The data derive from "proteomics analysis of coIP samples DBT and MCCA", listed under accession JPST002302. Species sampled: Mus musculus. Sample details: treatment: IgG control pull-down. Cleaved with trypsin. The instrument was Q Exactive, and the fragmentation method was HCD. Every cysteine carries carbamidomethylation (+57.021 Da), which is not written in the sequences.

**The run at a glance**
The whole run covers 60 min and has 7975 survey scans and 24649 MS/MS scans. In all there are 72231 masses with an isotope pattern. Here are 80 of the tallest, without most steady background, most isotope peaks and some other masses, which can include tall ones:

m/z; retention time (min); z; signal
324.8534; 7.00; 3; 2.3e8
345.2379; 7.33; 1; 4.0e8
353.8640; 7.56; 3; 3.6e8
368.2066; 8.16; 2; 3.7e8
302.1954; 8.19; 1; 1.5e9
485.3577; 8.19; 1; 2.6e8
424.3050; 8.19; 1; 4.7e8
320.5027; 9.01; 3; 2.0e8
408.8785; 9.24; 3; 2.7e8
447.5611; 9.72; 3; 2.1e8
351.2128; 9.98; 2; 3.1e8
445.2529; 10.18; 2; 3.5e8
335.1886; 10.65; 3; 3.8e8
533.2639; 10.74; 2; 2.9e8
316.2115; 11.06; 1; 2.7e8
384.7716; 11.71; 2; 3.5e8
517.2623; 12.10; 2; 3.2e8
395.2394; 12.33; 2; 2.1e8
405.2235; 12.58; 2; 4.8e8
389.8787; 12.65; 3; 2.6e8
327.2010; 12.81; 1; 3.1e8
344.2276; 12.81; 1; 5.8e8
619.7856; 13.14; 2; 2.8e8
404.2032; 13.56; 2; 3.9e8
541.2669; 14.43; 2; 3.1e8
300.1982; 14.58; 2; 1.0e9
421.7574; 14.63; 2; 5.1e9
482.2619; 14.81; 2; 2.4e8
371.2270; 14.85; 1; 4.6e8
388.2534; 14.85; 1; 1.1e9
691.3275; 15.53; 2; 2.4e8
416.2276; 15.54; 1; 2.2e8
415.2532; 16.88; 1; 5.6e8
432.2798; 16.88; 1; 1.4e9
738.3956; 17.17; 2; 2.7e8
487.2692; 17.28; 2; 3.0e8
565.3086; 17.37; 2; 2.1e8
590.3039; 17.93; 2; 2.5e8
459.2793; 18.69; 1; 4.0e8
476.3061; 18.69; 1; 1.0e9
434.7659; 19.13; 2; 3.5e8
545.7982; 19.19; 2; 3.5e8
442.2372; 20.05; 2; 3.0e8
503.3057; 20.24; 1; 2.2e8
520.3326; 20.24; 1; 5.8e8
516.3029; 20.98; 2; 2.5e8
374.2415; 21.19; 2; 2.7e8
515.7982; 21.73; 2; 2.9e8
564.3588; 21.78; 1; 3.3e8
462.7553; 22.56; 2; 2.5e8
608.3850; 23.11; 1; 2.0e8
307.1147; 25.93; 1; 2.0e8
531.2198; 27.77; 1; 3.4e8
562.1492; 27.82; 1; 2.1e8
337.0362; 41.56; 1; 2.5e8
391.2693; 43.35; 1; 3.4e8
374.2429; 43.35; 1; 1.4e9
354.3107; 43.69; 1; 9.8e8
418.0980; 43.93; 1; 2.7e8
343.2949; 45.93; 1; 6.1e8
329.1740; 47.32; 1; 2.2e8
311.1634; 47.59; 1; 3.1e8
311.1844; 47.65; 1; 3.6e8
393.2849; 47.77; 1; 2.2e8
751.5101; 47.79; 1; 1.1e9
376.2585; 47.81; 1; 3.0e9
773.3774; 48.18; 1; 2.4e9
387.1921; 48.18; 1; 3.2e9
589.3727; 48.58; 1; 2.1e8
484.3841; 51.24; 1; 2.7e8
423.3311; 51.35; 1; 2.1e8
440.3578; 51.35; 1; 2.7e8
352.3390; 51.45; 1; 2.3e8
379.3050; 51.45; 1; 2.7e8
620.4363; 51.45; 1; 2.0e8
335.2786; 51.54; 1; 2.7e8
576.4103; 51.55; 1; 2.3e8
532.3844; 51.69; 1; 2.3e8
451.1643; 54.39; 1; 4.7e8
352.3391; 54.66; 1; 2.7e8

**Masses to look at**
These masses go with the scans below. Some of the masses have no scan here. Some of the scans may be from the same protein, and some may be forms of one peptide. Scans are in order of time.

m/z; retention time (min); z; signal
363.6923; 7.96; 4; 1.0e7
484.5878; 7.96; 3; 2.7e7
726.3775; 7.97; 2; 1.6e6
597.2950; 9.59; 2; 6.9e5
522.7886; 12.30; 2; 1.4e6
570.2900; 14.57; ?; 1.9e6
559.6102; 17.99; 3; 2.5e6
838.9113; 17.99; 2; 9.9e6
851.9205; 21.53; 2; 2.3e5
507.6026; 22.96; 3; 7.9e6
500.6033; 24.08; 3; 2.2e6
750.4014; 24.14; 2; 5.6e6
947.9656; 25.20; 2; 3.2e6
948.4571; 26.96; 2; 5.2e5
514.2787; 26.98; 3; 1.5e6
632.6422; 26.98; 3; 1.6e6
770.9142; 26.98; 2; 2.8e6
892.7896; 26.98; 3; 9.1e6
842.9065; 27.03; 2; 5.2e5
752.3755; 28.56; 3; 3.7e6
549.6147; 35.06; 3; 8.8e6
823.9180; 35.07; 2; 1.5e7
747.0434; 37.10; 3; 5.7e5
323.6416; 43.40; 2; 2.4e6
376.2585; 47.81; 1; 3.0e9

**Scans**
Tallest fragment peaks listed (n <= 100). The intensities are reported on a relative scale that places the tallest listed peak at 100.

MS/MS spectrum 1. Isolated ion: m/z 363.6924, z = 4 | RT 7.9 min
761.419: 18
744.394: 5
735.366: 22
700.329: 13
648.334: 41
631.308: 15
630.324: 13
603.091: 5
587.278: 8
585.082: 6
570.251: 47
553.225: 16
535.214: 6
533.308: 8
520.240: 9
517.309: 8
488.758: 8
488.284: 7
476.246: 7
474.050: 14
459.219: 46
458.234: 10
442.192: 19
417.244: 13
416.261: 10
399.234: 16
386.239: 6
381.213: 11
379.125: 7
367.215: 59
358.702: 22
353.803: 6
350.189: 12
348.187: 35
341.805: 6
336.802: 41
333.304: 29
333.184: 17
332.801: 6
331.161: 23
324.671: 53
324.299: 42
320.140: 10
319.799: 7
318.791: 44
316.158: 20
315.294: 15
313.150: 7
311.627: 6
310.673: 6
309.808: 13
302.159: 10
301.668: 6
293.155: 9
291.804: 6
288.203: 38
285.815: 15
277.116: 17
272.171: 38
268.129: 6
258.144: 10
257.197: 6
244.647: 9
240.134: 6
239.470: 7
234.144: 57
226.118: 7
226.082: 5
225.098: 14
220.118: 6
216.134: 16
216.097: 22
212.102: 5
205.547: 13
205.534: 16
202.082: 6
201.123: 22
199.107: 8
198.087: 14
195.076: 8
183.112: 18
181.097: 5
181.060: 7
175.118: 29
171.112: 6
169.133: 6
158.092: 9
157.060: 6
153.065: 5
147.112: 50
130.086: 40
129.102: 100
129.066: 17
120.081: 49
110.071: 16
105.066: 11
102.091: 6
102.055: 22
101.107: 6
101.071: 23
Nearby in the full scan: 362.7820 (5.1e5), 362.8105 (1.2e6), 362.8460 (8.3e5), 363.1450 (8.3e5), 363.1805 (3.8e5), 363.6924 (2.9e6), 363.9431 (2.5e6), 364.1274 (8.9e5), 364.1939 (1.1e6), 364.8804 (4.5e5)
Annotation:
147.112,y1
234.144,y2
348.187,y3
476.246,y4
257.197,b2
129.102,b2²⁺
386.239,b3
533.308,b4
648.334,b5
324.671,b5²⁺
761.419,b6
381.213,b6²⁺
488.758,b8²⁺
130.086,y1-NH3
216.134,y2-H2O
331.161,y3-NH3
458.234,y4-H2O
459.219,y4-NH3
587.278,y5-NH3
630.324,b5-H2O
631.308,b5-NH3
316.158,b5-NH3²⁺
744.394,b6-NH3
101.107,a1
520.240,int(KEFD)
101.071,imm. Q
102.055,imm. E
120.081,imm. F
Peptide: KKEFDISQQNSK
Match probability: 99%
Competing matches: none found
Source protein: Myosin-6 (Myh6, Q02566)

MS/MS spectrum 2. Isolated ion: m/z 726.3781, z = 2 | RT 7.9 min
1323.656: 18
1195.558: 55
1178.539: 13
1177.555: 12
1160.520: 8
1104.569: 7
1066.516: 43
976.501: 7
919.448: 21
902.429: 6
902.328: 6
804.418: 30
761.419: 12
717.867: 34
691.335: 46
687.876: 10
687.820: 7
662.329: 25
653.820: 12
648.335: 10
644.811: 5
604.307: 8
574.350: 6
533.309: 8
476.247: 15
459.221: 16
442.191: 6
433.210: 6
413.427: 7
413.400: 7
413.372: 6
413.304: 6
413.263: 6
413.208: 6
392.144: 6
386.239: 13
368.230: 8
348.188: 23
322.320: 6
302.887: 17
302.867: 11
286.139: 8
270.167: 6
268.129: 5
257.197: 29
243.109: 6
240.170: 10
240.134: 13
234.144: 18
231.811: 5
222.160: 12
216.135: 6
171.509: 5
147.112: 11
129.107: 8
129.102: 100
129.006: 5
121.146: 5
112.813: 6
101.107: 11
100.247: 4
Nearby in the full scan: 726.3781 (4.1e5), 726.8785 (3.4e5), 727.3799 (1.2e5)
Same neutral mass as scan 1, at another charge and at about the same time. Shared peaks include that scan's b3, b4, b5, b6, y1, y2, y3 and y4.
Annotation:
147.112,y1
234.144,y2
348.188,y3
476.247,y4
604.307,y5
691.335,y6
804.418,y7
919.448,y8
1066.516,y9
1195.558,y10
1323.656,y11
662.329,y11²⁺
257.197,b2
386.239,b3
533.309,b4
648.335,b5
761.419,b6
976.501,b8
1104.569,b9
129.102,y1-H2O
216.135,y2-H2O
459.221,y4-NH3
902.429,y8-NH3
1177.555,y10-H2O
1178.539,y10-NH3
653.820,y11-NH3²⁺
240.170,b2-NH3
368.230,b3-H2O
644.811,b11-NH3²⁺
101.107,a1
717.867,parent-NH3²⁺
243.109,int(QN)
392.144,int(EFD)
Peptide: KKEFDISQQNSK
Match probability: 99%
Competing matches: none found
Source protein: Myosin-6 (Myh6, Q02566)

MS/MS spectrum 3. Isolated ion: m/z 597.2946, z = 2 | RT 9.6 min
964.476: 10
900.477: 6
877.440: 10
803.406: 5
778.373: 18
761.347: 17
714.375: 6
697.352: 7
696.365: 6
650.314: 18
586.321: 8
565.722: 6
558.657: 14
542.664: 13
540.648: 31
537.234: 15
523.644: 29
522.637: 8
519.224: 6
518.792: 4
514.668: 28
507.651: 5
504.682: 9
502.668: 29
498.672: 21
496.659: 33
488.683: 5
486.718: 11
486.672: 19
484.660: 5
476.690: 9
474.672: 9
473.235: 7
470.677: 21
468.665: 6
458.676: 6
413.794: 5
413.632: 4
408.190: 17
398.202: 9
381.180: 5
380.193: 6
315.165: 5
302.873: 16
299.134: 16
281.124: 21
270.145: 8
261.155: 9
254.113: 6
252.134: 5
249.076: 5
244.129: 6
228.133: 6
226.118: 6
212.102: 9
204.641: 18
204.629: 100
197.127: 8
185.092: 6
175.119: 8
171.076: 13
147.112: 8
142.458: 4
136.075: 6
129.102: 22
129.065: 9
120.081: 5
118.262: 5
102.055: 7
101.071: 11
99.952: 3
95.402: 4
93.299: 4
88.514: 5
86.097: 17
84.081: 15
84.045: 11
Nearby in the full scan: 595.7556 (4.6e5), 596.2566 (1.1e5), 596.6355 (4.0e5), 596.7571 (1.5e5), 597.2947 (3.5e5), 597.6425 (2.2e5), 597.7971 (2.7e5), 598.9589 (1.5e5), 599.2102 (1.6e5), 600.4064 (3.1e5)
Annotation:
147.112,y1
261.155,y2
408.190,y3
537.234,y4
650.314,y5
778.373,y6
877.440,y7
964.476,y8
129.065,b2
129.102,y1-H2O
244.129,y2-NH3
473.235,y4-CH4SO
519.224,y4-H2O
586.321,y5-CH4SO
714.375,y6-CH4SO
761.347,y6-NH3
381.180,y6-NH3²⁺
900.477,y8-CH4SO
212.102,b3-H2O
299.134,b4-H2O
398.202,b5-H2O
101.071,a2
315.165,int(SVQ)
84.045,imm. E-H2O
84.081,imm. K-NH3
86.097,imm. L/I
102.055,imm. E
Peptide: GATSVQIEM(+15.99)NK
Match probability: 99%
Competing matches: none found
Source protein: Myosin-6 (Myh6, Q02566) (or a close relative)

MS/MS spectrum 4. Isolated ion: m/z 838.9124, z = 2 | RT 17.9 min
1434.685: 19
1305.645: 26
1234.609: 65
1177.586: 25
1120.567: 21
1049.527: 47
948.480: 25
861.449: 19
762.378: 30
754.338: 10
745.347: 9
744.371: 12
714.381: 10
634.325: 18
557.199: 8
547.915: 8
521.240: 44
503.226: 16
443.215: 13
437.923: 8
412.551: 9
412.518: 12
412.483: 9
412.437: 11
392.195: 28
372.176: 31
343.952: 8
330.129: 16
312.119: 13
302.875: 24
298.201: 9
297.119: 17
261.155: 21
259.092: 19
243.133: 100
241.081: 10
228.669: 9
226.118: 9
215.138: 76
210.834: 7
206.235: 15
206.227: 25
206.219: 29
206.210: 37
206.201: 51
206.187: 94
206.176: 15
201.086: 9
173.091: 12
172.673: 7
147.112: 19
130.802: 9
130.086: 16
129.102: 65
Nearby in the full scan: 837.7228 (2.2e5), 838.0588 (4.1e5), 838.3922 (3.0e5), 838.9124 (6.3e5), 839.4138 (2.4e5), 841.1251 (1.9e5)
Annotation:
147.112,y1
261.155,y2
392.195,y3
521.240,y4
634.325,y5
762.378,y6
861.449,y7
948.480,y8
1049.527,y9
1120.567,y10
1177.586,y11
1234.609,y12
1305.645,y13
1434.685,y14
243.133,b2
372.176,b3
443.215,b4
129.102,y1-H2O
130.086,y1-NH3
503.226,y4-H2O
744.371,y6-H2O
745.347,y6-NH3
215.138,a2
173.091,int(AT)
201.086,int(EA)
241.081,int(EE-H2O)
259.092,int(EE)
312.119,int(EEA-H2O)
330.129,int(EEA)
Peptide: LEEAGGATSVQIEMNK
Match probability: 99%
Competing matches: none found
Source protein: Myosin-6 (Myh6, Q02566) (or a close relative)

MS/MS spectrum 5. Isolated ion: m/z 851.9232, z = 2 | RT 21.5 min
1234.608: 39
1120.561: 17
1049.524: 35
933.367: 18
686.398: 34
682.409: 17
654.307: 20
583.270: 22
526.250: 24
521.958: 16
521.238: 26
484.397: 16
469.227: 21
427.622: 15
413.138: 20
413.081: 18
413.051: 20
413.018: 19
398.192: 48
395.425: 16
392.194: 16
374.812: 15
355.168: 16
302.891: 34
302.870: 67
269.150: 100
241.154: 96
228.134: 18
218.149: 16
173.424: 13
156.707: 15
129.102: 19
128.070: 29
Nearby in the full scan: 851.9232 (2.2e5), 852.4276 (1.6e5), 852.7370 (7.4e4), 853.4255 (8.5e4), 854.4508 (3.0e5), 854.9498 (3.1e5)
Compared with scan 4, this peptide measures about 26.02 Da heavier. The peaks in common include scan 4's y3, y4, y9, y10 and y12. Moved by the same mass: scan 4's b2 to 269.150, b3 to 398.192, b4 to 469.227.
Annotation:
392.194,y3
521.238,y4
1049.524,y9
1120.561,y10
1234.608,y12
269.150,b2
398.192,b3
469.227,b4
526.250,b5
583.270,b6
654.307,b7
129.102,y1-H2O
241.154,a2
228.134,int(VQ)
Peptide: (+26.02)-LEEAGGATSVQIEMNK
Match probability: 90%
Competing matches: none found
Source protein: Myosin-6 (Myh6, Q02566) (or a close relative)

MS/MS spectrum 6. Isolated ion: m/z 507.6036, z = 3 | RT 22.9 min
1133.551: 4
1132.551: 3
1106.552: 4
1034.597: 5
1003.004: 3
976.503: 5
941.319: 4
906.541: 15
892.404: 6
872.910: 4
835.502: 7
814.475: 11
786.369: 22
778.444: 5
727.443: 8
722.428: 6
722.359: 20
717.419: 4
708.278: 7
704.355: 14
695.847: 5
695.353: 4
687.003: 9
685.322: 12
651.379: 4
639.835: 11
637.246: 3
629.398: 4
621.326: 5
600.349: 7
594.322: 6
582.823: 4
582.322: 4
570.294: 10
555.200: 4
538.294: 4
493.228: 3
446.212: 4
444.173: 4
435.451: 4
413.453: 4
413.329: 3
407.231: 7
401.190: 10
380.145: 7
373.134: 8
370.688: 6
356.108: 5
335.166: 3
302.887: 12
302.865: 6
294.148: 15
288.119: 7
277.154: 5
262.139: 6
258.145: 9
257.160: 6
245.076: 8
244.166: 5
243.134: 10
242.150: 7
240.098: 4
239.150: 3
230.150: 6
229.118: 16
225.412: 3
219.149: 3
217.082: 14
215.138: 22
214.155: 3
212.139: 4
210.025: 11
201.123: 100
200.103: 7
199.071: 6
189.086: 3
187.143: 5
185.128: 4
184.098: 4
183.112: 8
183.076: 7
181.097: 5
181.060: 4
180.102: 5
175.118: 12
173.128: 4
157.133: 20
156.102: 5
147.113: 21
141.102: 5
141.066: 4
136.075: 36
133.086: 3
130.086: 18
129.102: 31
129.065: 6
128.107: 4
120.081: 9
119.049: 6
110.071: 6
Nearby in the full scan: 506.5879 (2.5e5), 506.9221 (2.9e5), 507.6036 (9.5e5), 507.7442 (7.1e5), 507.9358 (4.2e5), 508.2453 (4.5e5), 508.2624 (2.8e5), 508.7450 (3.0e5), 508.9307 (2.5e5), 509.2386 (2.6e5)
Annotation: none
Peptide: no reliable match

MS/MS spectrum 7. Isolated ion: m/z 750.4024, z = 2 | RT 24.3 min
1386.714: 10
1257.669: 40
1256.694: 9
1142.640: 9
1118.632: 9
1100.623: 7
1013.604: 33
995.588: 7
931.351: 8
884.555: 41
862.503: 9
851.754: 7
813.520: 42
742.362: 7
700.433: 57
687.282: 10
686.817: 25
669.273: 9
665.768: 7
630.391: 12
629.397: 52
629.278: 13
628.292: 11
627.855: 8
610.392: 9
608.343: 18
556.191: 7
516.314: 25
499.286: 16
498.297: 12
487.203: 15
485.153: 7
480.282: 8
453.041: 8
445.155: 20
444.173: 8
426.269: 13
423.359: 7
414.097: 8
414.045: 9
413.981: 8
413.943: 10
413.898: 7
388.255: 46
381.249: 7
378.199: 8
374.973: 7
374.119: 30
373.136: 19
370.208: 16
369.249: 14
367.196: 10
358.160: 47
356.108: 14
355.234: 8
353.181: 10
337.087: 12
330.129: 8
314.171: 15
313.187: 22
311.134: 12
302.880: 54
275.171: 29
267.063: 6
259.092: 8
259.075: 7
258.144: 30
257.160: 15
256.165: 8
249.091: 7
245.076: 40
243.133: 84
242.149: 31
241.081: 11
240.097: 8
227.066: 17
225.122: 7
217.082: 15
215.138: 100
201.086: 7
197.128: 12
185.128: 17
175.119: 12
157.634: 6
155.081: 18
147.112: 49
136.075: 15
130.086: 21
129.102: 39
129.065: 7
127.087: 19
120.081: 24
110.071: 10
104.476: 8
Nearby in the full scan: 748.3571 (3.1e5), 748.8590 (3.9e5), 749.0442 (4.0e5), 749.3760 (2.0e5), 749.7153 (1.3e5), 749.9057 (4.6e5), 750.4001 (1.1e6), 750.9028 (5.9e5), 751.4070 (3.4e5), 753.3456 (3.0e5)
Annotation:
147.112,y1
275.171,y2
388.255,y3
516.314,y4
629.397,y5
700.433,y6
813.520,y7
884.555,y8
1013.604,y9
1142.640,y10
1257.669,y11
1386.714,y12
243.133,b2
358.160,b3
487.203,b4
687.282,b6
129.102,y1-H2O
130.086,y1-NH3
257.160,y2-H2O
258.144,y2-NH3
499.286,y4-NH3
225.122,b2-H2O
669.273,b6-H2O
215.138,a2
185.128,int(AL)
201.086,int(Q(+0.98)A)
217.082,int(ED-CO)
227.066,int(ED-H2O)
241.081,int(EQ(+0.98)-H2O)
242.149,int(LQ)
245.076,int(ED)
256.165,int(ALA)
259.092,int(EQ(+0.98))
313.187,int(ALQ)
314.171,int(Q(+0.98)AL)
330.129,int(EQ(+0.98)A)
355.234,int(LQL)
356.108,int(EDE-H2O)
369.249,int(ALAL)
370.208,int(QLQ)
374.119,int(EDE)
426.269,int(LALQ)
445.155,int(DEQ(+0.98)A)
Peptide: IEDEQ(+0.98)ALALQLQK
Match probability: 99%
Competing matches: none found
Source protein: Myosin-6 (Myh6, Q02566)

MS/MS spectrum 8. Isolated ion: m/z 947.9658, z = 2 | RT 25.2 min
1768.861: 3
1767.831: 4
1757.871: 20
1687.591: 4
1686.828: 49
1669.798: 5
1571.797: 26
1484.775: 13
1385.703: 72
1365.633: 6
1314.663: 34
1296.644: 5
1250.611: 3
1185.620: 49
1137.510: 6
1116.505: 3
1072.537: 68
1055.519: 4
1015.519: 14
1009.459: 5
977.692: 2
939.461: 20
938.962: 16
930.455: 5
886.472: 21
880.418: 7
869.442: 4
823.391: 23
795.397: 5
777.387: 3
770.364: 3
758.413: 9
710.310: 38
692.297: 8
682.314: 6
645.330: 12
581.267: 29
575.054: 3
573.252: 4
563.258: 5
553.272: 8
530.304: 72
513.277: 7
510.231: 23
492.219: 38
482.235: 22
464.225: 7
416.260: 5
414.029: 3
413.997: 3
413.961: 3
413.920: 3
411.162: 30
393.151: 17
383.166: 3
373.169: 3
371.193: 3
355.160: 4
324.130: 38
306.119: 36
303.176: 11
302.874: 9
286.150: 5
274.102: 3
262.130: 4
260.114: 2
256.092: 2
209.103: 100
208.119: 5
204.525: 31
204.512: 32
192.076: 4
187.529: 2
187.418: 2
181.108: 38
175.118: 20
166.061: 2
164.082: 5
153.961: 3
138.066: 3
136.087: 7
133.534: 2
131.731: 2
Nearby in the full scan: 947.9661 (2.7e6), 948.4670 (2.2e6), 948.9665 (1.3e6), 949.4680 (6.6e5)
Annotation:
175.118,y1
303.176,y2
416.260,y3
530.304,y4
645.330,y5
758.413,y6
886.472,y7
1015.519,y8
1072.537,y9
1185.620,y10
1314.663,y11
1385.703,y12
1484.775,y13
1571.797,y14
1686.828,y15
1757.871,y16
209.103,b2
324.130,b3
411.162,b4
510.231,b5
581.267,b6
710.310,b7
823.391,b8
880.418,b9
1009.459,b10
1137.510,b11
1250.611,b12
1365.633,b13
286.150,y2-NH3
513.277,y4-NH3
869.442,y7-NH3
1055.519,y9-NH3
1296.644,y11-H2O
1669.798,y15-NH3
306.119,b3-H2O
393.151,b4-H2O
492.219,b5-H2O
563.258,b6-H2O
692.297,b7-H2O
181.108,a2
383.166,a4
482.235,a5
553.272,a6
682.314,a7
795.397,a8
938.962,parent-H2O²⁺
939.461,parent-NH3²⁺
256.092,int(ADS-H2O)
274.102,int(ADS)
371.193,int(EQI)
373.169,int(ADSV)
Peptide: HADSVAELGEQIDNLQR
Match probability: 99%
Competing matches: none found
Source protein: Myosin-6 (Myh6, Q02566) (or a close relative)

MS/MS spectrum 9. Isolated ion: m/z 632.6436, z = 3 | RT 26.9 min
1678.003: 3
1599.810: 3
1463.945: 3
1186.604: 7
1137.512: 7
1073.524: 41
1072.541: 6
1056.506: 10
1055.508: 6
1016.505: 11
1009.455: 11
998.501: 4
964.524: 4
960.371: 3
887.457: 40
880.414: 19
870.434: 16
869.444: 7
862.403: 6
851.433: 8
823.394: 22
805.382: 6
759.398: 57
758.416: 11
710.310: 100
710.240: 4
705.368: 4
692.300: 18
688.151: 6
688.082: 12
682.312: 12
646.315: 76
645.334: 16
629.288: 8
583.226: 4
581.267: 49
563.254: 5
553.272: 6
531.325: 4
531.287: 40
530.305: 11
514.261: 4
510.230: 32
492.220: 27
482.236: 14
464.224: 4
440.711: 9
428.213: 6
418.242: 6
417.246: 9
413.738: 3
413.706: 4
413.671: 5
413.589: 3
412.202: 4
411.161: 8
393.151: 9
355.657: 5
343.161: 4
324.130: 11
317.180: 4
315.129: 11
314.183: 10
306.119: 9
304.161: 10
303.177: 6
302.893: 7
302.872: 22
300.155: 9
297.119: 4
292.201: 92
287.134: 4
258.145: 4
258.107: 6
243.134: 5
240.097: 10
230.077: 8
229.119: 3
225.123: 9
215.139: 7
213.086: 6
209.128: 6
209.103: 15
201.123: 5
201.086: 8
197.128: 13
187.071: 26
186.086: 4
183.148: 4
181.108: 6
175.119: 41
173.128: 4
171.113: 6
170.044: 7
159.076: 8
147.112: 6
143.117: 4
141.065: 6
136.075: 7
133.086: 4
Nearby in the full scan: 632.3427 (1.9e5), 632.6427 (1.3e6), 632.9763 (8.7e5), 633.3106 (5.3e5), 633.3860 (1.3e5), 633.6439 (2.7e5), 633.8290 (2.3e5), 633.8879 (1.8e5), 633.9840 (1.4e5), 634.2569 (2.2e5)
Relative to scan 8, the neutral mass is about 0.99 Da heavier. Shared peaks include that scan's b5, b6, b7, b8, b9, b10, b11 and y1. Moved by the same mass: scan 8's y2 to 304.161, y3 to 417.246, y4 to 531.287, y5 to 646.315, y6 to 759.398.
Annotation:
175.119,y1
304.161,y2
417.246,y3
209.128,y3²⁺
531.287,y4
646.315,y5
759.398,y6
887.457,y7
1016.505,y8
1073.524,y9
1186.604,y10
209.103,b2
324.130,b3
411.161,b4
510.230,b5
581.267,b6
710.310,b7
355.657,b7²⁺
823.394,b8
412.202,b8²⁺
880.414,b9
440.711,b9²⁺
1009.455,b10
1137.512,b11
287.134,y2-NH3
514.261,y4-NH3
629.288,y5-NH3
869.444,y7-H2O
870.434,y7-NH3
1055.508,y9-H2O
306.119,b3-H2O
393.151,b4-H2O
492.220,b5-H2O
563.254,b6-H2O
692.300,b7-H2O
805.382,b8-H2O
862.403,b9-H2O
181.108,a2
482.236,a5
553.272,a6
682.312,a7
143.117,int(VA-CO)
159.076,int(AD-CO)
171.113,int(VA)
187.071,int(AD)
201.086,int(AE)
201.123,int(ID-CO)
215.139,int(EL-CO)
225.123,int(EL-H2O)
229.119,int(ID)
230.077,int(DN)
240.097,int(EQ-H2O)
243.134,int(EL)
258.107,int(EQ)
258.145,int(SVA)
297.119,int(GEQ-H2O)
300.155,int(VAE)
315.129,int(GEQ)
343.161,int(IDN)
428.213,int(LGEQ)
Peptide: HADSVAELGEQIDNLQ(+0.98)R
Match probability: 99%
Competing matches: none found
Source protein: Myosin-6 (Myh6, Q02566) (or a close relative)

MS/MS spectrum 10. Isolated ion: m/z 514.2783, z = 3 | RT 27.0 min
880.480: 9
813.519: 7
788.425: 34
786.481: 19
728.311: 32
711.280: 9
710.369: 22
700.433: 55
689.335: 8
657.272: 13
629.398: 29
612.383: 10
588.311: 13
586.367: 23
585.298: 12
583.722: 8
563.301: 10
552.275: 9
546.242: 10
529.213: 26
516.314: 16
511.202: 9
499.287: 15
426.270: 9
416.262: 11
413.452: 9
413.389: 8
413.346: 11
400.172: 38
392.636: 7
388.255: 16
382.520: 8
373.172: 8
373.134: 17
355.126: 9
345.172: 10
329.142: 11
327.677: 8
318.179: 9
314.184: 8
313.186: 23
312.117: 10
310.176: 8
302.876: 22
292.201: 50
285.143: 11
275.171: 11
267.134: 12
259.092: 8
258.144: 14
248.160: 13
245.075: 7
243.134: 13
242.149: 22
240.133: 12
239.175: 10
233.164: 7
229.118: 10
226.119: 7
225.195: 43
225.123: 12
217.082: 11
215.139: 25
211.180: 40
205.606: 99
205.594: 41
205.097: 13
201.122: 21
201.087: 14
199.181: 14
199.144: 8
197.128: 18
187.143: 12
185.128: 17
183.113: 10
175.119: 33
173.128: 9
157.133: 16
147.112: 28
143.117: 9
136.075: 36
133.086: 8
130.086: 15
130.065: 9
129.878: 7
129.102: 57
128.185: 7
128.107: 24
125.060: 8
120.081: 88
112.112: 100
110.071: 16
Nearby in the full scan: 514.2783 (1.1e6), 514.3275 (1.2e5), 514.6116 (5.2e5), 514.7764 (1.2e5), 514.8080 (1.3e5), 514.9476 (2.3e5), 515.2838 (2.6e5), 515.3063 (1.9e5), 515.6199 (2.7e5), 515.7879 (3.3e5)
Compared with scan 7, this peptide measures about 41.02 Da heavier. The peaks in common include scan 7's y1, y2, y3, y4, y5, y6 and y7. Shifted by that mass: that scan's b6 to 728.311.
Annotation:
147.112,y1
275.171,y2
388.255,y3
516.314,y4
629.398,y5
700.433,y6
813.519,y7
285.143,b2
400.172,b3
529.213,b4
657.272,b5
728.311,b6
129.102,y1-H2O
130.086,y1-NH3
258.144,y2-NH3
499.287,y4-NH3
267.134,b2-H2O
511.202,b4-H2O
711.280,b6-NH3
128.107,a1
313.186,int(QAL)
355.126,int(DEQ-H2O)
373.134,int(DEQ)
426.270,int(LALQ)
Peptide: (+42.01)-IEDEQALALQLQK
Match probability: 85%
Competing matches: another sequence or form (15%)
Source protein: Myosin-6 (Myh6, Q02566)

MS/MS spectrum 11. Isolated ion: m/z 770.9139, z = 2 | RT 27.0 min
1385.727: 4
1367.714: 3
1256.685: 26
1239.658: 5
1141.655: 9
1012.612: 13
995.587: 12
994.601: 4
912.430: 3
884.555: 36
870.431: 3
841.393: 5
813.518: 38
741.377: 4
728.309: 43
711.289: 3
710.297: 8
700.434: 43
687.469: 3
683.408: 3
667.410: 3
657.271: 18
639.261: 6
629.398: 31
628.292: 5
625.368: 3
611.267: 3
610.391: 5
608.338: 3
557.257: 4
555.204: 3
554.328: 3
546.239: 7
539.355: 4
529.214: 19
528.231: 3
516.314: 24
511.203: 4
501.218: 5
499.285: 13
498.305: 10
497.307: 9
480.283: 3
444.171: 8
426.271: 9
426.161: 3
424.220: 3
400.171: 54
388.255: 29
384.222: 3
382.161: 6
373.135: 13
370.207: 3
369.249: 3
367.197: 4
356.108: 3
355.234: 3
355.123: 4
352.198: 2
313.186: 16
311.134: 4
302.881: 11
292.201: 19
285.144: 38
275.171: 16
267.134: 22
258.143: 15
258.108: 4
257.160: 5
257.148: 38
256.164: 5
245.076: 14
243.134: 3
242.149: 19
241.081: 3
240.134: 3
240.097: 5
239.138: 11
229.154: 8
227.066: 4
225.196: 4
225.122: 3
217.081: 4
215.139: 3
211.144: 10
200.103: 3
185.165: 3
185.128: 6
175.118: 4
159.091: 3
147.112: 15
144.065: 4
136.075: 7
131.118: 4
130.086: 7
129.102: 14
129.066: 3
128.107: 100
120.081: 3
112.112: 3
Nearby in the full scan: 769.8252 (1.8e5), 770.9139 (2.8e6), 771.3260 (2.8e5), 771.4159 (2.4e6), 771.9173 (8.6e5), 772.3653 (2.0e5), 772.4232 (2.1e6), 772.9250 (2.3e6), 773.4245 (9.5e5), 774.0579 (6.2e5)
The same neutral mass as scan 10, at another charge and at about the same time. Shared peaks include scan 10's b6, y1, y2, y3, y4, y5, y6 and y7.
Annotation:
147.112,y1
275.171,y2
388.255,y3
516.314,y4
629.398,y5
700.434,y6
813.518,y7
884.555,y8
1012.612,y9
1141.655,y10
1256.685,y11
1385.727,y12
285.144,b2
400.171,b3
529.214,b4
657.271,b5
728.309,b6
841.393,b7
912.430,b8
129.102,y1-H2O
130.086,y1-NH3
257.160,y2-H2O
258.143,y2-NH3
498.305,y4-H2O
499.285,y4-NH3
683.408,y6-NH3
995.587,y9-NH3
1239.658,y11-NH3
1367.714,y12-H2O
267.134,b2-H2O
382.161,b3-H2O
511.203,b4-H2O
639.261,b5-H2O
710.297,b6-H2O
711.289,b6-NH3
128.107,a1
257.148,a2
501.218,a4
185.128,int(AL)
200.103,int(QA)
217.081,int(ED-CO)
227.066,int(ED-H2O)
240.097,int(EQ-H2O)
242.149,int(LQ)
245.076,int(ED)
256.164,int(ALA)
258.108,int(EQ)
313.186,int(QAL)
355.123,int(DEQ-H2O)
355.234,int(LQL)
369.249,int(ALAL)
370.207,int(QLQ)
373.135,int(DEQ)
384.222,int(QALA)
426.271,int(LALQ)
444.171,int(DEQA)
Peptide: (+42.01)-IEDEQALALQLQK
Match probability: 80%
Competing matches: another sequence or form (20%)
Source protein: Myosin-6 (Myh6, Q02566), if the peptide is right

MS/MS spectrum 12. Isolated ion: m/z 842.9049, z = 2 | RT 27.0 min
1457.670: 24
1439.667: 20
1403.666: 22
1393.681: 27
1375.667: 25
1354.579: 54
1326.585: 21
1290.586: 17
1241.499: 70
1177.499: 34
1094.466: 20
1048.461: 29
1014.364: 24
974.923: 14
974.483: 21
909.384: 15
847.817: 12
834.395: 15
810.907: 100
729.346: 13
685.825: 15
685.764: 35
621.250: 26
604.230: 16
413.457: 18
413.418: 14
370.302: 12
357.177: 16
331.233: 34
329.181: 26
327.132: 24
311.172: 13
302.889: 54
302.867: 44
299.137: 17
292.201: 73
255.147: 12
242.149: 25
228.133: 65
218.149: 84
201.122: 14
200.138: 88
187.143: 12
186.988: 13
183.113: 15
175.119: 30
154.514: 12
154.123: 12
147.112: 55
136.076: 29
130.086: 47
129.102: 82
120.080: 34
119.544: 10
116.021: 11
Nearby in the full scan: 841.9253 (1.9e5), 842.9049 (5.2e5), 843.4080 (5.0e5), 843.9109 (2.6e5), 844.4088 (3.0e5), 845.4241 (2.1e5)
Annotation:
147.112,y1
218.149,y2
331.233,y3
1457.670,y13
729.346,y13²⁺
228.133,b2
329.181,b3
1241.499,b11
1354.579,b12
129.102,y1-H2O
130.086,y1-NH3
201.122,y2-NH3
1393.681,y13-CH4SO
1439.667,y13-H2O
311.172,b3-H2O
1177.499,b11-CH4SO
1290.586,b12-CH4SO
1403.666,b13-CH4SO
200.138,a2
1326.585,a12
810.907,parent-CH4SO²⁺
834.395,parent-NH3²⁺
242.149,int(AGL)
357.177,int(AGLD)
Peptide: NLTEEM(+15.99)AGLDEIIAK with a sodium ion in place of a proton (+21.982 Da) (unlocalised)
Match probability: 40%
Competing matches: another sequence or form (60%)
Source protein: Myosin-6 (Myh6, Q02566), if the peptide is right

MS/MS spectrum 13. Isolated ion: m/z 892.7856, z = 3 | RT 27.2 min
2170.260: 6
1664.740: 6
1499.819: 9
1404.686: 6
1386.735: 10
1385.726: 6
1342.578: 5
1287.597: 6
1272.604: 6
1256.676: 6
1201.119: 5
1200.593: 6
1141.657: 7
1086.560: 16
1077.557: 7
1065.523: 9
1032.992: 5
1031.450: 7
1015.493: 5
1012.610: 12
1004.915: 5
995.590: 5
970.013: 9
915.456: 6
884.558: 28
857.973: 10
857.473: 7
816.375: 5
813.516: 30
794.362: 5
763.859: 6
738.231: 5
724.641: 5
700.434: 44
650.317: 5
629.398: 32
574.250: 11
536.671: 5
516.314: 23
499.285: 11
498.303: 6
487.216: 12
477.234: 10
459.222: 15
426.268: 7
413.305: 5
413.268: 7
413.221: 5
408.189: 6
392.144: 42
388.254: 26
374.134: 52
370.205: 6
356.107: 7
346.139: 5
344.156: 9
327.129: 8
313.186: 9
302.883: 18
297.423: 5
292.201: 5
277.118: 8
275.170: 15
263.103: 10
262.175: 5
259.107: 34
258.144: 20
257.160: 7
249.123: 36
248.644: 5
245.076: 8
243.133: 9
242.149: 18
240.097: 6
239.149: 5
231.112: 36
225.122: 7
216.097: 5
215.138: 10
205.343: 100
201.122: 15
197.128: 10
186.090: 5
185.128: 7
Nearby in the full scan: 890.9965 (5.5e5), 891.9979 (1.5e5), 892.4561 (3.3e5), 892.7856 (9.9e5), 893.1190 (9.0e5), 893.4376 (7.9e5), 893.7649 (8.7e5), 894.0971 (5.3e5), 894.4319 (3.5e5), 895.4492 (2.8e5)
Annotation:
275.170,y2
388.254,y3
516.314,y4
629.398,y5
700.434,y6
813.516,y7
884.558,y8
1012.610,y9
1141.657,y10
1256.676,y11
1385.726,y12
857.473,y15²⁺
1086.560,y19²⁺
277.118,b2
392.144,b3
1664.740,b14
257.160,y2-H2O
258.144,y2-NH3
499.285,y4-NH3
995.590,y9-NH3
498.303,y9-NH3²⁺
970.013,y17-H2O²⁺
1077.557,y19-H2O²⁺
259.107,b2-H2O
374.134,b3-H2O
487.216,b4-H2O
574.250,b5-H2O
249.123,a2
185.128,int(AL)
201.122,int(IS)
215.138,int(IE-CO)
216.097,int(SQ)
225.122,int(IE-H2O)
242.149,int(LQ)
243.133,int(IE)
245.076,int(ED)
263.103,int(FD)
313.186,int(QAL)
344.156,int(SQQ)
370.205,int(QLQ)
426.268,int(LALQ)
459.222,int(QN(+0.98)SK)
857.973,y15²⁺ 13C
1386.735,y12 13C
Peptide: EFDISQQN(+0.98)SKIEDEQALALQLQK
Match probability: 40%
Competing matches: EFDISQQ(+0.98)NSKIEDEQALALQLQK (25%); EFDISQ(+0.98)QNSKIEDEQALALQLQK (25%)
Source protein: Myosin-6 (Myh6, Q02566)

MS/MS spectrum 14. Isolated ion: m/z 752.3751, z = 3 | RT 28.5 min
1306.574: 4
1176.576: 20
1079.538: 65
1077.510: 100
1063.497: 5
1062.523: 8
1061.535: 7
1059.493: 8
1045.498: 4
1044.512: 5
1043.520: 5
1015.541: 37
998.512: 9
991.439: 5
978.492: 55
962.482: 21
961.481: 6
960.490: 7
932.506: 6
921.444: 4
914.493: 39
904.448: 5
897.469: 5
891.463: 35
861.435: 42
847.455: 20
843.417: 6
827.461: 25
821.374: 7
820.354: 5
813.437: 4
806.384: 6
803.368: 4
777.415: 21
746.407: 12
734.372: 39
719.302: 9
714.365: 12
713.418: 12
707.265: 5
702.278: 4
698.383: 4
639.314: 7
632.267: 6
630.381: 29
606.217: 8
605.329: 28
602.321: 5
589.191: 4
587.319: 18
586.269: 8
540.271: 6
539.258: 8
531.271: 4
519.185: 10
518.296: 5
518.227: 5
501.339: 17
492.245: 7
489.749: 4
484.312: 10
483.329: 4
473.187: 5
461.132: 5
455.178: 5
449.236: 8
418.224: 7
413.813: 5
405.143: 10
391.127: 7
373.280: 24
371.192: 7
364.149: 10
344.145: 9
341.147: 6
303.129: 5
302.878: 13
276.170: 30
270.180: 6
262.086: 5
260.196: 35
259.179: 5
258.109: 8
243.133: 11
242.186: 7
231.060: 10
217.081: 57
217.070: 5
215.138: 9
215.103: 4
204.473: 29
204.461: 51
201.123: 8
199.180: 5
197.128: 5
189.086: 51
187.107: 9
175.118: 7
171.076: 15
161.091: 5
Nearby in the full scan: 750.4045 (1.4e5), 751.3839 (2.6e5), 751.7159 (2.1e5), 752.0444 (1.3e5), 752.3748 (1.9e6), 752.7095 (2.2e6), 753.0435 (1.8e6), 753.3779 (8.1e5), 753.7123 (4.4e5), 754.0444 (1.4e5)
Annotation:
260.196,y2
373.280,y3
501.339,y4
630.381,y5
777.415,y6
891.463,y7
978.492,y8
489.749,y8²⁺
1079.538,y9
540.271,y9²⁺
217.081,b2
364.149,b3
492.245,b4
605.329,b5
734.372,b6
847.455,b7
962.482,b8
1077.510,b9
539.258,b9²⁺
1176.576,b10
639.314,b11²⁺
242.186,y2-H2O
483.329,y4-H2O
484.312,y4-NH3
713.418,y6-CH4SO
827.461,y7-CH4SO
914.493,y8-CH4SO
1015.541,y9-CH4SO
1061.535,y9-H2O
531.271,y9-H2O²⁺
587.319,b5-H2O
1059.493,b9-H2O
189.086,a2
187.107,int(DV-CO)
201.123,int(VT)
215.103,int(DV)
215.138,int(LE-CO)
231.060,int(DD)
243.133,int(LE)
258.109,int(EQ)
262.086,int(NM(+15.99))
276.170,int(FK)
303.129,int(TSN)
344.145,int(LDD)
371.192,int(EQI)
391.127,int(NM(+15.99)E)
405.143,int(M(+15.99)EQ)
473.187,int(ELDD)
518.227,int(M(+15.99)EQI)
518.296,int(EFKL)
519.185,int(NM(+15.99)EQ)
Peptide: SEFKLELDDVTSNM(+15.99)EQIIK
Match probability: 99%
Competing matches: none found
Source protein: Myosin-6 (Myh6, Q02566) (or a close relative)

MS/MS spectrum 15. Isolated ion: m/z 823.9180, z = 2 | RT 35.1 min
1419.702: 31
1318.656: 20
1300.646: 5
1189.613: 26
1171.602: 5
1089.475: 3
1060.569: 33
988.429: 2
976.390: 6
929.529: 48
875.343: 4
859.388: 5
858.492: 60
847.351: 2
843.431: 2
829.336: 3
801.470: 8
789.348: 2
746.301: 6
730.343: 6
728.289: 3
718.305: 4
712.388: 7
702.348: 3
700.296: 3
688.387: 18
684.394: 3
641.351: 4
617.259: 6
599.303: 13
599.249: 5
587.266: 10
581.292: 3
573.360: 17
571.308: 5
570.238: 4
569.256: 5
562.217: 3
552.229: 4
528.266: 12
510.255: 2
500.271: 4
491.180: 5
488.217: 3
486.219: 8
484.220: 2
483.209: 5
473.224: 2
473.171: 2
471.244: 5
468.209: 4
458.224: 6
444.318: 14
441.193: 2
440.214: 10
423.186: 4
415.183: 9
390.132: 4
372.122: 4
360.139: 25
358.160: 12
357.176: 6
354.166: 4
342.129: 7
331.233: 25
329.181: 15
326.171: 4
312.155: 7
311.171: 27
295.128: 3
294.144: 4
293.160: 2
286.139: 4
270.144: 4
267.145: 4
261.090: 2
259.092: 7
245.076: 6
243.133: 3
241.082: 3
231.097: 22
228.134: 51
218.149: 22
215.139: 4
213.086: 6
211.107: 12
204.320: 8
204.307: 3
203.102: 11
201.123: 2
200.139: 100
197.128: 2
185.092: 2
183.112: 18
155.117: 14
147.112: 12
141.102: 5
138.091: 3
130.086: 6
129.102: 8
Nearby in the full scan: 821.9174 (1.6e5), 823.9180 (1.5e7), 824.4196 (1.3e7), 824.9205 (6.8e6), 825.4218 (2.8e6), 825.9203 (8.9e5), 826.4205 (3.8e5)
Annotation:
147.112,y1
218.149,y2
331.233,y3
444.318,y4
573.360,y5
688.387,y6
801.470,y7
858.492,y8
929.529,y9
1060.569,y10
1189.613,y11
1318.656,y12
1419.702,y13
228.134,b2
329.181,b3
458.224,b4
587.266,b5
718.305,b6
789.348,b7
129.102,y1-H2O
130.086,y1-NH3
201.123,y2-NH3
1171.602,y11-H2O
1300.646,y12-H2O
211.107,b2-NH3
311.171,b3-H2O
312.155,b3-NH3
440.214,b4-H2O
441.193,b4-NH3
569.256,b5-H2O
570.238,b5-NH3
700.296,b6-H2O
829.336,b8-NH3
200.139,a2
197.128,int(LT-H2O)
203.102,int(TE-CO)
213.086,int(TE-H2O)
215.139,int(LT)
231.097,int(TE)
241.082,int(EE-H2O)
243.133,int(EI)
245.076,int(DE)
259.092,int(EE)
261.090,int(EM)
286.139,int(GLD)
342.129,int(TEE-H2O)
357.176,int(AGLD)
358.160,int(LDE)
360.139,int(TEE)
372.122,int(EEM-H2O)
390.132,int(EEM)
415.183,int(GLDE)
471.244,int(LDEI)
473.224,int(LTEE)
491.180,int(TEEM)
Peptide: NLTEEMAGLDEIIAK
Match probability: 99%
Competing matches: none found
Source protein: Myosin-6 (Myh6, Q02566)

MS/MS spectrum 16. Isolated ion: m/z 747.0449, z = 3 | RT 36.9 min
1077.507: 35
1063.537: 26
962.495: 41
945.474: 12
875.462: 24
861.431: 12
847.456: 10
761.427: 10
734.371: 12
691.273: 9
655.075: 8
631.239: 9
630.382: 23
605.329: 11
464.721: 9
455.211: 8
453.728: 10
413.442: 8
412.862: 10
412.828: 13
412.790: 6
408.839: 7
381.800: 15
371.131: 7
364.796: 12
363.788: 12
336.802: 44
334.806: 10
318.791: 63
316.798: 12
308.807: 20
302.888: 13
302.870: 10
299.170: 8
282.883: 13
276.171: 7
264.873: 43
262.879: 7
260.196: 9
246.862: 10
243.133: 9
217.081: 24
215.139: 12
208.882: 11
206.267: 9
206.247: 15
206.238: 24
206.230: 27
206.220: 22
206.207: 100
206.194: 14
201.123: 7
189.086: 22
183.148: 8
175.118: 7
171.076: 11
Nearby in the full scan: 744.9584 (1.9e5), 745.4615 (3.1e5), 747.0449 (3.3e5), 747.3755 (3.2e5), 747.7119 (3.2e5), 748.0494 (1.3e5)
Against scan 14, the neutral mass is about 15.99 Da lighter. Recurring here: that scan's b2, b5, b6, b7, b9, y2 and y5. Moved by the same mass: scan 14's y6 to 761.427, y7 to 875.462, y9 to 1063.537.
Annotation:
260.196,y2
630.382,y5
761.427,y6
875.462,y7
1063.537,y9
217.081,b2
605.329,b5
734.371,b6
847.456,b7
1077.507,b9
189.086,a2
Peptide: SEFKLELDDVTSNMEQIIK
Match probability: 99%
Competing matches: none found
Source protein: Myosin-6 (Myh6, Q02566) (or a close relative)

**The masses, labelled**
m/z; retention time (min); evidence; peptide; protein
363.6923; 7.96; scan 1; KKEFDISQQNSK; Myh6
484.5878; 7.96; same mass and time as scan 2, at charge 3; KKEFDISQQNSK; Myh6
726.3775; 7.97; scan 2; KKEFDISQQNSK; Myh6
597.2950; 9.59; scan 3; GATSVQIEM(+15.99)NK; Myh6 (or a close relative)
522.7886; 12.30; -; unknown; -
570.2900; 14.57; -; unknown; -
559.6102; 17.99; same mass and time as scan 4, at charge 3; LEEAGGATSVQIEMNK; Myh6 (or a close relative)
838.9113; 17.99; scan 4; LEEAGGATSVQIEMNK; Myh6 (or a close relative)
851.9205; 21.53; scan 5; (+26.02)-LEEAGGATSVQIEMNK; Myh6 (or a close relative)
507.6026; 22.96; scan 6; unknown; -
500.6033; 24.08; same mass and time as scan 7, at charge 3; IEDEQ(+0.98)ALALQLQK; Myh6
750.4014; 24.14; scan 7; IEDEQ(+0.98)ALALQLQK; Myh6
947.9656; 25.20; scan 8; HADSVAELGEQIDNLQR; Myh6 (or a close relative)
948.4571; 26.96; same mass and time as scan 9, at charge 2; HADSVAELGEQIDNLQ(+0.98)R; Myh6 (or a close relative)
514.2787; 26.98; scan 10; (+42.01)-IEDEQALALQLQK; Myh6
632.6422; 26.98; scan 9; HADSVAELGEQIDNLQ(+0.98)R; Myh6 (or a close relative)
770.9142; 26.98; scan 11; (+42.01)-IEDEQALALQLQK (uncertain); Myh6, if the peptide is right
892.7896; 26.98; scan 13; EFDISQQN(+0.98)SKIEDEQALALQLQK (site uncertain); Myh6
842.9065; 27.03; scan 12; NLTEEM(+15.99)AGLDEIIAK plus a sodium ion in place of a proton (+21.982 Da), site not determined (only a guess); Myh6, if the peptide is right
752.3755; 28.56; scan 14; SEFKLELDDVTSNM(+15.99)EQIIK; Myh6 (or a close relative)
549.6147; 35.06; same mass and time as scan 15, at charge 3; NLTEEMAGLDEIIAK; Myh6
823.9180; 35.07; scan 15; NLTEEMAGLDEIIAK; Myh6
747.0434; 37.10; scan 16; SEFKLELDDVTSNMEQIIK; Myh6 (or a close relative)
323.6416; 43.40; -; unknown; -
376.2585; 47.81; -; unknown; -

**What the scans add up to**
- Scans 1, 2, 3, 4, 5, 7, 8, 9, 10, 13, 14, 15 and 16: 8 peptides of Myosin-6 (Myh6, Q02566). These scans cover residues 979-993, 1084-1108, 1152-1167, 1198-1214 and 1224-1242 of its 1938 residues. 4 of the peptides could also come from a close relative. Scans 11 and 12 may belong here too.